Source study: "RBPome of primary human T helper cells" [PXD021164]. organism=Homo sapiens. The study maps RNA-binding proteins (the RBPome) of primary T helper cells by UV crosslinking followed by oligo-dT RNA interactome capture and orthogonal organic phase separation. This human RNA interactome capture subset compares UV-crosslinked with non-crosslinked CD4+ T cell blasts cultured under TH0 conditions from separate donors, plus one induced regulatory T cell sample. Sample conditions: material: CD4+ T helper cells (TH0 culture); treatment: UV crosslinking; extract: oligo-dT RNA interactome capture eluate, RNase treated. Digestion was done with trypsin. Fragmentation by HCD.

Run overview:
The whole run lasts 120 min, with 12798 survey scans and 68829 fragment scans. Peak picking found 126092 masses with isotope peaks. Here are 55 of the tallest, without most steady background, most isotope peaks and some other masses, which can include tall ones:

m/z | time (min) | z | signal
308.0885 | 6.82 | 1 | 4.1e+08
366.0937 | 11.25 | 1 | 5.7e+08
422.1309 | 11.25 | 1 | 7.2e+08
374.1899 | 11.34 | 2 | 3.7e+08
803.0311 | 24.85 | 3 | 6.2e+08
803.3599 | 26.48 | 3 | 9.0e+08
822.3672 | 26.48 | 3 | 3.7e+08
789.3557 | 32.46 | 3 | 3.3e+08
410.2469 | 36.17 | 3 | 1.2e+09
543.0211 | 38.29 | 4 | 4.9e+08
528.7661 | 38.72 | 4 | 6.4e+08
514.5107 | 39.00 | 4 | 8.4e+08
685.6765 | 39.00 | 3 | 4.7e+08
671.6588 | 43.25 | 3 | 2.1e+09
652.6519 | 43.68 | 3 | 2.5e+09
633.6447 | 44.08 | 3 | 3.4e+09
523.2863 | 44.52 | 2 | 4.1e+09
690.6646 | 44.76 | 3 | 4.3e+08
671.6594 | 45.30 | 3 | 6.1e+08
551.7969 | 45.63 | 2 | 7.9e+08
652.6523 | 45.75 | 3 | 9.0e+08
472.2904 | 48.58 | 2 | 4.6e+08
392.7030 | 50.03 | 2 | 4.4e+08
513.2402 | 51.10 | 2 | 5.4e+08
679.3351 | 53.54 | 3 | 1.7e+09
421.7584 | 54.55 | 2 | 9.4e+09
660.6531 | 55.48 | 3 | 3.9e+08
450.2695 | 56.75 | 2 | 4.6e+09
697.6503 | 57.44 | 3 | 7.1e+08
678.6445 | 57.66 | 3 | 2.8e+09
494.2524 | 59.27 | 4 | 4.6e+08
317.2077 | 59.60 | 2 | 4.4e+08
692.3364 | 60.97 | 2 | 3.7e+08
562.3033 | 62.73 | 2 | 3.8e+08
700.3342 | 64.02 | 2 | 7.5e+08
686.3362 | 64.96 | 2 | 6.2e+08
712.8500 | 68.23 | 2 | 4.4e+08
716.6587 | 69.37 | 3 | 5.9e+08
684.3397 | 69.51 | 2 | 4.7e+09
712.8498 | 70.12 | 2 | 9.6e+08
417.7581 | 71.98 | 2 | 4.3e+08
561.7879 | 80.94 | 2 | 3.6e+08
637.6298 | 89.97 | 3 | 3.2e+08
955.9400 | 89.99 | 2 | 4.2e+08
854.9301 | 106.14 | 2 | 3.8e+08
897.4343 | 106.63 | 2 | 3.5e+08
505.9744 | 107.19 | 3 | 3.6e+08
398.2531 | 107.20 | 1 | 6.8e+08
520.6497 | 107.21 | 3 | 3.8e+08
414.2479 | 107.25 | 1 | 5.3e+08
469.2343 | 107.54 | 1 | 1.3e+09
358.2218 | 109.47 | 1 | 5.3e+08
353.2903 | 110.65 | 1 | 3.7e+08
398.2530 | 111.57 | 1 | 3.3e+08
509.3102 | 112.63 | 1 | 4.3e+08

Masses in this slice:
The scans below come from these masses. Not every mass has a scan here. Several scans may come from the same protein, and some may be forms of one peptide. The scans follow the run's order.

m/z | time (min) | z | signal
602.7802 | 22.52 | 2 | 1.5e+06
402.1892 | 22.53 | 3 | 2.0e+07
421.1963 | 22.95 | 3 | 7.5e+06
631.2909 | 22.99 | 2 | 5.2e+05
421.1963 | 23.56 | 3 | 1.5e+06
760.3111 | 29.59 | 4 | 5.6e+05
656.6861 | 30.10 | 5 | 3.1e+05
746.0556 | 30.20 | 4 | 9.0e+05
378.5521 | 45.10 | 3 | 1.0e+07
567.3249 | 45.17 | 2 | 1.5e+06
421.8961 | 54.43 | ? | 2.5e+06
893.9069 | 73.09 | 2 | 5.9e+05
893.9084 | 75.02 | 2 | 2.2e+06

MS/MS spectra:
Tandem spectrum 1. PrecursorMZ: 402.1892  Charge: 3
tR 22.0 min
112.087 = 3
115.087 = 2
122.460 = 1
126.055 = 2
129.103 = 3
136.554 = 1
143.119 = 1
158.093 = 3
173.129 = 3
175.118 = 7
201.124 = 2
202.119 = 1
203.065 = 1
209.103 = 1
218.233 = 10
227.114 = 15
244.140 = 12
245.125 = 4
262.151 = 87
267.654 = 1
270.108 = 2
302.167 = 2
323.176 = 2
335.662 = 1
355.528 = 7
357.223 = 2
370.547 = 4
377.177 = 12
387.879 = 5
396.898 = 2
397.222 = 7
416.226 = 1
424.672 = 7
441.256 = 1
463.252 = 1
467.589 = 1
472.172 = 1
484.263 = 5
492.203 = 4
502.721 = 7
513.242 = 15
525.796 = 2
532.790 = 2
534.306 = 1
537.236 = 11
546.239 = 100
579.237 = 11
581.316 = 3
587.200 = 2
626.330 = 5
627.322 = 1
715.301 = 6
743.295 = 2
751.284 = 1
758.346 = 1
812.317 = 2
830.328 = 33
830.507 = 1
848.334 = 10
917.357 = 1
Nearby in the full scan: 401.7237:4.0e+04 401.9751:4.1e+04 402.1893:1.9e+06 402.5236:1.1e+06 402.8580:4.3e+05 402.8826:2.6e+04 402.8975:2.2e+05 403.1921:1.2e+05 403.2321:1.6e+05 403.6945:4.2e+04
Putative peptide: ISRPGDSDDSR
Match confidence: 99%
Next best: none
Annotated peaks: 112.09: Imm-R-NH3, 158.09: y1-NH3, 173.13: a2, 175.12: y1, 201.12: b2, 203.07: int. DS, 244.14: y2-H2O, 245.13: y2-NH3, 262.15: y2, 270.11: int. PGD, 357.22: b3, 377.18: y3, 424.67: y8(2+), 492.20: y4, 502.72: y9(2+), 537.24: y10-H2O(2+), 546.24: y10(2+), 579.24: y5, 626.33: b6, 751.28: y7, 830.33: y8-H2O, 848.33: y8

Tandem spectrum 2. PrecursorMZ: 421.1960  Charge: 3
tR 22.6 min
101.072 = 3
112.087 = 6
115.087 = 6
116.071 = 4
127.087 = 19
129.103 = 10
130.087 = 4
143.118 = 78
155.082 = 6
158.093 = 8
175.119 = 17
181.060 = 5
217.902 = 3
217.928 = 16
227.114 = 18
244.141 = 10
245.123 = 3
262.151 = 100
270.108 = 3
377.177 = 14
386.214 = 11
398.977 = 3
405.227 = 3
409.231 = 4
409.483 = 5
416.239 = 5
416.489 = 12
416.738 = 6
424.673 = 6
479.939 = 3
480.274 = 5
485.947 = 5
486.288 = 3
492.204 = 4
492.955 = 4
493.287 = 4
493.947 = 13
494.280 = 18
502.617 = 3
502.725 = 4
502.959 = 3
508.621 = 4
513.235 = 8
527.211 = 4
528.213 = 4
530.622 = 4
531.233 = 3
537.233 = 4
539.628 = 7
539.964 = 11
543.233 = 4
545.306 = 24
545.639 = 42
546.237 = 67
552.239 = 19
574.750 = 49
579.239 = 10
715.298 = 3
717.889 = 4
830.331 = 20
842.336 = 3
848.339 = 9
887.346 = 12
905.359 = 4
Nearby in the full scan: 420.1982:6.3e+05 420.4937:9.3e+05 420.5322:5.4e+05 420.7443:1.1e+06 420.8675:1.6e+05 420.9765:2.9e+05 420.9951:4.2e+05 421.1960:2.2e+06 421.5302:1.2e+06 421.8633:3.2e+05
Compared with scan 1, the neutral mass is about 57.02 Da heavier. Shared peaks include scan 1's y2, y3, y4, y5, y8, y8(2+), y9(2+) and y10(2+).
Putative peptide: (cam)-ISRPGDSDDSR
Match confidence: 60%
Next best: ISRPGD(cam)SDDSR, probability 10%; none of these, probability 30%
Same sequence; the site is what is uncertain.
Annotated peaks (top candidate): 112.09: Imm-R-NH3, 127.09: int. PG-CO, 143.12: a1, 155.08: int. PG, 158.09: y1-NH3, 175.12: y1, 244.14: y2-H2O, 245.12: y2-NH3, 262.15: y2, 270.11: int. PGD, 377.18: y3, 424.67: y8(2+), 492.20: y4, 493.29: b4-H2O, 502.73: y9(2+), 537.23: y10-H2O(2+), 546.24: y10(2+), 579.24: y5, 830.33: y8-H2O, 848.34: y8

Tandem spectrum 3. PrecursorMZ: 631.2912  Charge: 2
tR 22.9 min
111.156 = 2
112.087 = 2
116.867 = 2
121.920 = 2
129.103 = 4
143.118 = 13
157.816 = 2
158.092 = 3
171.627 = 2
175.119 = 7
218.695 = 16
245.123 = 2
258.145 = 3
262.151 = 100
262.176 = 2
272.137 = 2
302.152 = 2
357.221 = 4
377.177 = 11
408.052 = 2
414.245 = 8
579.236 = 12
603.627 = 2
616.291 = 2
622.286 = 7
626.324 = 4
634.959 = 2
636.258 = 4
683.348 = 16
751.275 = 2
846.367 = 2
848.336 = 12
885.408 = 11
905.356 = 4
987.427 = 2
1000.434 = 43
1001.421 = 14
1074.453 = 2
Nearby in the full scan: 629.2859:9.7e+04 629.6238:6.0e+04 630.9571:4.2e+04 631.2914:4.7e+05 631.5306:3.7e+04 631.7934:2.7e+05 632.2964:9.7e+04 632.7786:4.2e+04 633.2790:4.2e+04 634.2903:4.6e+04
Relative to scan 1, this peptide measures about 57.02 Da heavier. Recurring here: that scan's y1, y2, y3, y5 and y8. Moved by the same mass: scan 1's b2 to 258.15, b3 to 414.25, b6 to 683.35.
Putative peptide: (cam)-ISRPGDSDDSR
Match confidence: 70%
Next best: none of these, probability 30%
Annotated peaks: 112.09: Imm-R-NH3, 143.12: a1, 158.09: y1-NH3, 175.12: y1, 245.12: y2-NH3, 258.15: b2, 262.15: y2, 377.18: y3, 414.25: b3, 579.24: y5, 622.29: parent-H2O(2+), 683.35: b6, 848.34: y8, 885.41: b8, 1000.43: b9, 1074.45: y10-NH3

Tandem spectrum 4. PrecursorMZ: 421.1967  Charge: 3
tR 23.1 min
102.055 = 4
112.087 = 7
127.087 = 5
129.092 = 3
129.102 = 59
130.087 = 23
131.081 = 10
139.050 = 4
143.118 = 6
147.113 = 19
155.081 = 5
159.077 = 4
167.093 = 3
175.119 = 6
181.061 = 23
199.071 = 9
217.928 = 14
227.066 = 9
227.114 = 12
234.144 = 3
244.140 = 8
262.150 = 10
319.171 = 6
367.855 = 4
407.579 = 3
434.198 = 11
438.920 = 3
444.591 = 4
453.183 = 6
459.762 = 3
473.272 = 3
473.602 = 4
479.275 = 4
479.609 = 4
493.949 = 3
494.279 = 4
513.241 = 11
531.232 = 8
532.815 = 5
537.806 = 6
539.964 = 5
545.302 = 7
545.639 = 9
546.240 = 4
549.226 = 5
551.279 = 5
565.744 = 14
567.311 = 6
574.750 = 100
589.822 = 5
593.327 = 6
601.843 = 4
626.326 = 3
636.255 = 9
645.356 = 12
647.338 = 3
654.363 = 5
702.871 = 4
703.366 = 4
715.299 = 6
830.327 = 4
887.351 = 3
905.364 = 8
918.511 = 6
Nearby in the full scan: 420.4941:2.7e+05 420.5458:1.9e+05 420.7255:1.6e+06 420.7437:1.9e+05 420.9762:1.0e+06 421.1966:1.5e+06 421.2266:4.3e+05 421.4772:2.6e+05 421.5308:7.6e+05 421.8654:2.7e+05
Compared with scan 1, this peptide measures about 57.02 Da heavier. Shared peaks include scan 1's b6, y1 and y2. Moved by the same mass, divided by the ion's charge: that scan's y3 to 434.20, y4 to 549.23, y5 to 636.26, y8 to 905.36, y8(2+) to 453.18.
Putative peptide: ISRPGDSDD(cam)SR
Match confidence: 70%
Next best: none of these, probability 30%
Annotated peaks: 112.09: Imm-R-NH3, 175.12: y1, 244.14: y2-H2O, 262.15: y2, 434.20: y3, 453.18: y8(2+), 531.23: y9(2+), 549.23: y4, 565.74: y10-H2O(2+), 574.75: y10(2+), 626.33: b6, 636.26: y5, 887.35: y8-H2O, 905.36: y8

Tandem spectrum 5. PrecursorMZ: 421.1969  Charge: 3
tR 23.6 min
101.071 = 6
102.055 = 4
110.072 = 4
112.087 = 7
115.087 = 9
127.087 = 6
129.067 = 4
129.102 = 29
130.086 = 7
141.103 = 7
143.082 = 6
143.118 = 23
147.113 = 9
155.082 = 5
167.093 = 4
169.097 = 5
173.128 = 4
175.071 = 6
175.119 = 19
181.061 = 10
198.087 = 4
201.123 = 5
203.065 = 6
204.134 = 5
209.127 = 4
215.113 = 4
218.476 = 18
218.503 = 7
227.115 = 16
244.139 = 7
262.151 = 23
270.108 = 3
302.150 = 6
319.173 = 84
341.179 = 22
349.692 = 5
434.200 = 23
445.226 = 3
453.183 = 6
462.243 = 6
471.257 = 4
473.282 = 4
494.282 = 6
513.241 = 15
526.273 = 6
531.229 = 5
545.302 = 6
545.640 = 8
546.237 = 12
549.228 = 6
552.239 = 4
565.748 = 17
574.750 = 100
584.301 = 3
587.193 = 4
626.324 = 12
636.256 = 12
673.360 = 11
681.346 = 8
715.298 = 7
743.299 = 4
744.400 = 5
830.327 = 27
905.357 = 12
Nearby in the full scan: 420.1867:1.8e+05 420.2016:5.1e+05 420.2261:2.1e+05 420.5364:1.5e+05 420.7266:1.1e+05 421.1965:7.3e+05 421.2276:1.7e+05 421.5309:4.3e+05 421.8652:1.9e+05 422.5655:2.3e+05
Compared with scan 1, the neutral mass is about 57.02 Da heavier. Shared peaks include scan 1's b2, b6, y1 and y2. Moved by the same mass, divided by the ion's charge: scan 1's y3 to 434.20, y4 to 549.23, y5 to 636.26, y8 to 905.36, y8(2+) to 453.18.
Putative peptide: ISRPGDSDD(cam)SR
Match confidence: 65%
Next best: none of these, probability 35%
Annotated peaks: 112.09: Imm-R-NH3, 173.13: a2, 175.12: y1, 201.12: b2, 244.14: y2-H2O, 262.15: y2, 270.11: int. PGD, 434.20: y3, 453.18: y8(2+), 531.23: y9(2+), 549.23: y4, 565.75: y10-H2O(2+), 574.75: y10(2+), 626.32: b6, 636.26: y5, 905.36: y8

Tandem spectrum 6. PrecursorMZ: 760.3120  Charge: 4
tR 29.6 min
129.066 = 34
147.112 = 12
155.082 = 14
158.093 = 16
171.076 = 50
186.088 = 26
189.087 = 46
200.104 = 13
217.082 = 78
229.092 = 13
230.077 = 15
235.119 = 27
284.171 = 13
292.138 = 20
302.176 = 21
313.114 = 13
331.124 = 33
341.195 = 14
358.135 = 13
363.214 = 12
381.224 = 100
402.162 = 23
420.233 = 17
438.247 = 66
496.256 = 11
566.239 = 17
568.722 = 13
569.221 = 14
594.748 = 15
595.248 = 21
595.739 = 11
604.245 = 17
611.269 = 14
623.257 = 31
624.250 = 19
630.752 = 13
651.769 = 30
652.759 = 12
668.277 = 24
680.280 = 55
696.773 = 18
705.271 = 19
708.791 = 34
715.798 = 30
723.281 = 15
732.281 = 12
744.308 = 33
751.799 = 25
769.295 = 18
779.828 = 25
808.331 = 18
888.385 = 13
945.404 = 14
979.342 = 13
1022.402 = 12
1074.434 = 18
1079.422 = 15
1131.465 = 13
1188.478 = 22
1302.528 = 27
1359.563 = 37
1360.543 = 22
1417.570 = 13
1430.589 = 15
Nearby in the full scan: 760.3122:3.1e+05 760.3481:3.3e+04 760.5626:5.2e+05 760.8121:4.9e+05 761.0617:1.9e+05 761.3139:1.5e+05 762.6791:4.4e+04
Putative peptide: TDNAGDQH(cam)GGGGGGGGGAGAAGGGGGGENYDDPHK
Match confidence: 55%
Next best: TDNAGD(cam)QHGGGGGGGGGAGAAGGGGGGENYDDPHK, probability 15%; none of these, probability 30%
Same sequence; the site is what is uncertain.
Annotated peaks (top candidate): 129.07: int. AG, 147.11: y1, 158.09: int. NA-CO, 186.09: int. NA, 189.09: a2, 200.10: int. AGA, 217.08: b2, 229.09: int. GGGG, 230.08: int. DN, 235.12: int. PH, 284.17: y2, 313.11: b3-H2O, 331.12: b3, 358.14: int. DNAG, 363.21: y3-H2O, 381.22: y3, 402.16: b4, 496.26: y4, 566.24: y10(2+), 594.75: y11(2+), 595.25: y11(2+) 13C, 611.27: y5, 623.26: y12(2+), 651.77: y13(2+), 680.28: y14(2+), 705.27: b17(2+), 715.80: y15(2+), 732.28: b18-NH3(2+), 769.30: b19(2+), 779.83: y17(2+), 888.39: y7, 1074.43: y9, 1131.47: y10, 1188.48: y11, 1302.53: y13, 1359.56: y14, 1430.59: y15

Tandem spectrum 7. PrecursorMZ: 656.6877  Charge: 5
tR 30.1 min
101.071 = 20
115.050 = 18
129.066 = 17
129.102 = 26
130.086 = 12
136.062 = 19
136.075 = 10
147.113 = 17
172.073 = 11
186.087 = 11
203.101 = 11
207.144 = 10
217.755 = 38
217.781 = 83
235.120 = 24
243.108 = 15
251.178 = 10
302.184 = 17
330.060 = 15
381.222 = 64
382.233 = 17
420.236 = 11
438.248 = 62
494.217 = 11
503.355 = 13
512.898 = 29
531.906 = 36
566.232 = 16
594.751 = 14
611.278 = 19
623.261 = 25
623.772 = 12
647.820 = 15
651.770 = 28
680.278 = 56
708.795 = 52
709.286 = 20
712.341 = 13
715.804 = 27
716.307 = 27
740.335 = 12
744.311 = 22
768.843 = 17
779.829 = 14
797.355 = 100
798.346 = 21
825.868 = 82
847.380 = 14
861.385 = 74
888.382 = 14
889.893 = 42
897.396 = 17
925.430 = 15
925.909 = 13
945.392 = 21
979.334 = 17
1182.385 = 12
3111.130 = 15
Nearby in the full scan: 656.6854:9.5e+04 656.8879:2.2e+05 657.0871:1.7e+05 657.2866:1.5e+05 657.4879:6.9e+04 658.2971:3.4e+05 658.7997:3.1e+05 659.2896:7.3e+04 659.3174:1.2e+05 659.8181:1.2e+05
Putative peptide: LKTDNAGDQH(cam)GGGGGGGGGAGAAGGGGGGENYDDPHK
Match confidence: 20%
Next best: (cam)-LKTDNAGDQHGGGGGGGGGAGAAGGGGGGENYDDPHK, probability 5%; none of these, probability 75%
Same sequence; the site is what is uncertain.
Annotated peaks (top candidate): 101.07: Imm-Q, 115.05: int. GG, 129.07: int. AG, 129.10: y1-H2O, 130.09: y1-NH3, 136.08: Imm-Y, 147.11: y1, 172.07: int. GGG, 186.09: int. NA, 235.12: int. PH, 243.11: int. NAG, 381.22: y3, 512.90: b17(3+), 531.91: b18(3+), 566.23: y10(2+), 594.75: y11(2+), 611.28: y5, 623.26: y12(2+), 651.77: y13(2+), 680.28: y14(2+), 715.80: y15(2+), 716.31: y15(2+) 13C, 740.34: b16(2+), 768.84: b17(2+), 779.83: y17(2+), 797.36: b18(2+), 825.87: b19(2+), 861.39: b20(2+), 888.38: y7, 889.89: b21(2+)

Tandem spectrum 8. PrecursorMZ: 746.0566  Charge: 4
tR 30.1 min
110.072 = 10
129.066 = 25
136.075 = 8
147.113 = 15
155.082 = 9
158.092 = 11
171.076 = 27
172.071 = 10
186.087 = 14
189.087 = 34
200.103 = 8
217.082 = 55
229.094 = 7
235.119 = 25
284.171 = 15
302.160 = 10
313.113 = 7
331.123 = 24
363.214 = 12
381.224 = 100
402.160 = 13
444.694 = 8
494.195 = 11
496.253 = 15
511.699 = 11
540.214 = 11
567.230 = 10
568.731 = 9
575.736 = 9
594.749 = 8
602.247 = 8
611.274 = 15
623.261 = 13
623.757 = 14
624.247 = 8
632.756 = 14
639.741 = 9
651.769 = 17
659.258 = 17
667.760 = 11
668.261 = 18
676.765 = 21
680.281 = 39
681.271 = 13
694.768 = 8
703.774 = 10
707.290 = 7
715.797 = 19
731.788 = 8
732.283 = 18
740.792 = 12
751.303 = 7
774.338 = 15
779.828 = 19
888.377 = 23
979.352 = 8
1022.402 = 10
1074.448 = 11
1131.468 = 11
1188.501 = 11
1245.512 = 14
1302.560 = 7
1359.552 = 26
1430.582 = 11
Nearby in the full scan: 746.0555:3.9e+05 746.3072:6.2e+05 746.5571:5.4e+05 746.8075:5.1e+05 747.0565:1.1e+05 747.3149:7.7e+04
Putative peptide: TDNAGDQHGGGGGGGGGAGAAGGGGGGENYDDPHK
Match confidence: 99%
Next best: none
Annotated peaks: 110.07: Imm-H, 129.07: int. AG, 136.08: Imm-Y, 147.11: y1, 158.09: int. NA-CO, 172.07: int. GGG, 186.09: int. NA, 189.09: a2, 200.10: int. AGA, 217.08: b2, 229.09: int. GGGG, 235.12: int. PH, 284.17: y2, 313.11: b3-H2O, 331.12: b3, 363.21: y3-H2O, 381.22: y3, 402.16: b4, 444.69: y7(2+), 496.25: y4, 594.75: y11(2+), 611.27: y5, 623.26: y12(2+), 623.76: y12(2+) 13C, 639.74: b16-NH3(2+), 651.77: y13(2+), 667.76: b17-H2O(2+), 668.26: b17-NH3(2+), 676.77: b17(2+), 680.28: y14(2+), 703.77: b18-NH3(2+), 707.29: y15-NH3(2+), 715.80: y15(2+), 731.79: b19-H2O(2+), 732.28: b19-NH3(2+), 740.79: b19(2+), 774.34: y6, 779.83: y17(2+), 888.38: y7, 1074.45: y9, 1131.47: y10, 1188.50: y11, 1245.51: y12, 1359.55: y14, 1430.58: y15

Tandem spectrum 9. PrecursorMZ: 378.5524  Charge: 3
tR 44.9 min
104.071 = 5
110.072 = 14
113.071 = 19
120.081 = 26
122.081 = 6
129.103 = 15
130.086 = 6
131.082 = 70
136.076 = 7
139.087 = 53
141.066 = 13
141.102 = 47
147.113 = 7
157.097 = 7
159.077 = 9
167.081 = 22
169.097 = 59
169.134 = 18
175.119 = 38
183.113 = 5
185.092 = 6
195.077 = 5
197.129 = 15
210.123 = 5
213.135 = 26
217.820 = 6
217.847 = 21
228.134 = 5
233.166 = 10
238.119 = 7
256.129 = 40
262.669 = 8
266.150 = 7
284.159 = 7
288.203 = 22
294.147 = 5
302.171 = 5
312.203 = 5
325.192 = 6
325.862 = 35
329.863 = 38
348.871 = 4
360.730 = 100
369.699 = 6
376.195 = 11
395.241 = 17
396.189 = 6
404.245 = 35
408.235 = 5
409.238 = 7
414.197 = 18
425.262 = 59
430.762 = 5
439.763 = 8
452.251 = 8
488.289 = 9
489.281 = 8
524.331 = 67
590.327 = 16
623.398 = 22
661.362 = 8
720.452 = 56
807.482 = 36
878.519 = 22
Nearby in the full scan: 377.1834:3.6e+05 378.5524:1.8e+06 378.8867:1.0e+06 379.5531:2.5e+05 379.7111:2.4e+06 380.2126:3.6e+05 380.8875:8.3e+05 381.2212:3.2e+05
Putative peptide: (cam)-TPASPVVHIR
Match confidence: 85%
Next best: none of these, probability 15%
Annotated peaks: 110.07: Imm-H, 131.08: a1, 141.10: int. PA-CO, 157.10: int. SP-CO, 159.08: b1, 167.08: int. SP-H2O, 169.10: int. PA, 169.13: int. PV-CO, 175.12: y1, 185.09: int. SP, 197.13: int. PV, 213.14: y3(2+), 228.13: a2, 238.12: b2-H2O, 256.13: b2, 262.67: y4(2+), 266.15: int. SPV-H2O, 284.16: int. SPV, 288.20: y2, 312.20: y5(2+), 325.86: y9(3+), 360.73: y6(2+), 395.24: y7-H2O(2+), 396.19: b4-H2O, 404.25: y7(2+), 408.24: y3-NH3, 414.20: b4, 425.26: y3, 430.76: y8-H2O(2+), 439.76: y8(2+), 452.25: int. PASPV, 488.29: y9(2+), 524.33: y4, 623.40: y5, 720.45: y6, 807.48: y7, 878.52: y8

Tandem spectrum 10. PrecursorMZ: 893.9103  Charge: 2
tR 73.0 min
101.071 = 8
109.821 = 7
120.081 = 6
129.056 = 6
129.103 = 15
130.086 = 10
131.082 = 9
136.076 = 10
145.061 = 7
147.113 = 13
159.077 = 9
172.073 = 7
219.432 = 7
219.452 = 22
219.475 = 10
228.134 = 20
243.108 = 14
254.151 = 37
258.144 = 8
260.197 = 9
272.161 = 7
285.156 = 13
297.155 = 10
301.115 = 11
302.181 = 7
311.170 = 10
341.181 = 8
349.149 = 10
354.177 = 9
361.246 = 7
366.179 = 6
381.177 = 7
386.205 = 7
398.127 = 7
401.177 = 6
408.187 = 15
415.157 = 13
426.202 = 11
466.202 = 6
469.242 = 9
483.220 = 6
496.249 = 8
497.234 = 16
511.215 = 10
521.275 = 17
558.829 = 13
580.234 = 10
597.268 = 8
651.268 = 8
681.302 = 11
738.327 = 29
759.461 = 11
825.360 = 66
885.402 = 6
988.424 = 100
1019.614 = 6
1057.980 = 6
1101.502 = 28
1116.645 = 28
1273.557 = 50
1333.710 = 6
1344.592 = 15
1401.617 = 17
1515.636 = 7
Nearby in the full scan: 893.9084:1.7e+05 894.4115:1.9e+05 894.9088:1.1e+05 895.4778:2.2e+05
Putative peptide: ASLNGAD(cam)IYSGC(cam)C(cam)TLK
Match confidence: 90%
Next best: none
Annotated peaks: 129.10: y1-H2O, 130.09: y1-NH3, 131.08: a2, 136.08: Imm-Y, 145.06: int. SG, 147.11: y1, 159.08: b2, 172.07: int. NG, 228.13: int. LN, 243.11: int. NGA, 254.15: b3-H2O, 260.20: y2, 272.16: b3, 285.16: int. LNG, 301.12: int. GAD(cam), 361.25: y3, 386.21: b4, 415.16: int. NGAD(cam), 426.20: b5-NH3, 496.25: b6-H2O, 497.23: b6-NH3, 521.28: y4, 681.30: y5, 738.33: y6, 825.36: y7, 885.40: parent-NH3(2+), 988.42: y8, 1101.50: y9, 1273.56: y10, 1344.59: y11, 1401.62: y12

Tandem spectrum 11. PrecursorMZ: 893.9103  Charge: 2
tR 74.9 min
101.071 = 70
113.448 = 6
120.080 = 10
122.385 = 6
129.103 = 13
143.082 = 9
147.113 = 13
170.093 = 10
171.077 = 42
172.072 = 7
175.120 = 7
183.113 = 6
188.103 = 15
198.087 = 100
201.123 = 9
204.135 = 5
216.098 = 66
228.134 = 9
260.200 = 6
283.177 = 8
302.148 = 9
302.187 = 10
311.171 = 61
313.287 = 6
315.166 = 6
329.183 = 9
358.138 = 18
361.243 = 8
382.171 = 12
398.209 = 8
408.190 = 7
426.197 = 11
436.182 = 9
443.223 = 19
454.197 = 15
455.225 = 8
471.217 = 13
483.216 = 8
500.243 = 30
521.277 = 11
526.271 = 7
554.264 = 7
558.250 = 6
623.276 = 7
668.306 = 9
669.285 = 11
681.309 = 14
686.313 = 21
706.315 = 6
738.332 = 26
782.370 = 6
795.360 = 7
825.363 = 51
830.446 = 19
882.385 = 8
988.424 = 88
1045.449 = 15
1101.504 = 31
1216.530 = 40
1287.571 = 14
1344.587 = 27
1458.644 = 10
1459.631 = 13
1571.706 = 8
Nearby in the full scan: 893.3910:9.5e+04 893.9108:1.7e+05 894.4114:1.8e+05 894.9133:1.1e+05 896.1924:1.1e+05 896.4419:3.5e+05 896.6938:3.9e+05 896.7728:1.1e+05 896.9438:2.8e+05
Putative peptide: (cam)-ASLNGADIYSGC(cam)C(cam)TLK
Match confidence: 35%
Next best: none of these, probability 65%
Annotated peaks: 101.07: a1, 129.10: y1-H2O, 147.11: y1, 172.07: int. NG, 183.11: int. SL-H2O, 188.10: a2, 198.09: b2-H2O, 201.12: int. SL, 216.10: b2, 228.13: int. LN, 260.20: y2, 311.17: b3-H2O, 315.17: int. SLN, 329.18: b3, 358.14: int. NGAD, 361.24: y3, 426.20: b4-NH3, 443.22: b4, 483.22: b5-NH3, 500.24: b5, 521.28: y4, 554.26: b6-NH3, 668.31: b7-H2O, 669.29: b7-NH3, 681.31: y5, 686.31: b7, 738.33: y6, 782.37: b8-NH3, 825.36: y7, 988.42: y8, 1101.50: y9, 1216.53: y10, 1287.57: y11, 1344.59: y12, 1458.64: y13, 1571.71: y14

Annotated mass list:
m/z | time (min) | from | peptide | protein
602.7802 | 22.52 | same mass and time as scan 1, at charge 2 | ISRPGDSDDSR | HNRNPL
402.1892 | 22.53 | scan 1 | ISRPGDSDDSR | HNRNPL
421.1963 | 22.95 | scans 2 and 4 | ISRPGDSDD(cam)SR (uncertain) | HNRNPL, if the peptide is right
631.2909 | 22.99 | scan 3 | (cam)-ISRPGDSDDSR (uncertain) | HNRNPL, if the peptide is right
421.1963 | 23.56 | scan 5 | ISRPGDSDD(cam)SR (uncertain) | HNRNPL, if the peptide is right
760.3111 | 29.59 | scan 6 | TDNAGDQH(cam)GGGGGGGGGAGAAGGGGGGENYDDPHK (uncertain) | HNRNPL, if the peptide is right
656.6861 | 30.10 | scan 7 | LKTDNAGDQH(cam)GGGGGGGGGAGAAGGGGGGENYDDPHK (only a guess) | HNRNPL, if the peptide is right
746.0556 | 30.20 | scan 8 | TDNAGDQHGGGGGGGGGAGAAGGGGGGENYDDPHK | HNRNPL
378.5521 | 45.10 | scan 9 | (cam)-TPASPVVHIR | HNRNPL
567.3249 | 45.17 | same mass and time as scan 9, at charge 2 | (cam)-TPASPVVHIR | HNRNPL
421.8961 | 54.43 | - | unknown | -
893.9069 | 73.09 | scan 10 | ASLNGAD(cam)IYSGC(cam)C(cam)TLK | HNRNPL
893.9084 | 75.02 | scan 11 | (cam)-ASLNGADIYSGC(cam)C(cam)TLK (only a guess) | HNRNPL, if the peptide is right

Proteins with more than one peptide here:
- Scans 1, 8, 9 and 10: 4 peptides of Heterogeneous nuclear ribonucleoprotein L (HNRNPL, P14866). These scans cover residues 63-107, 179-189 and 249-264 of its 589 residues. Scans 2, 3, 4, 5, 6, 7 and 11 may belong here too.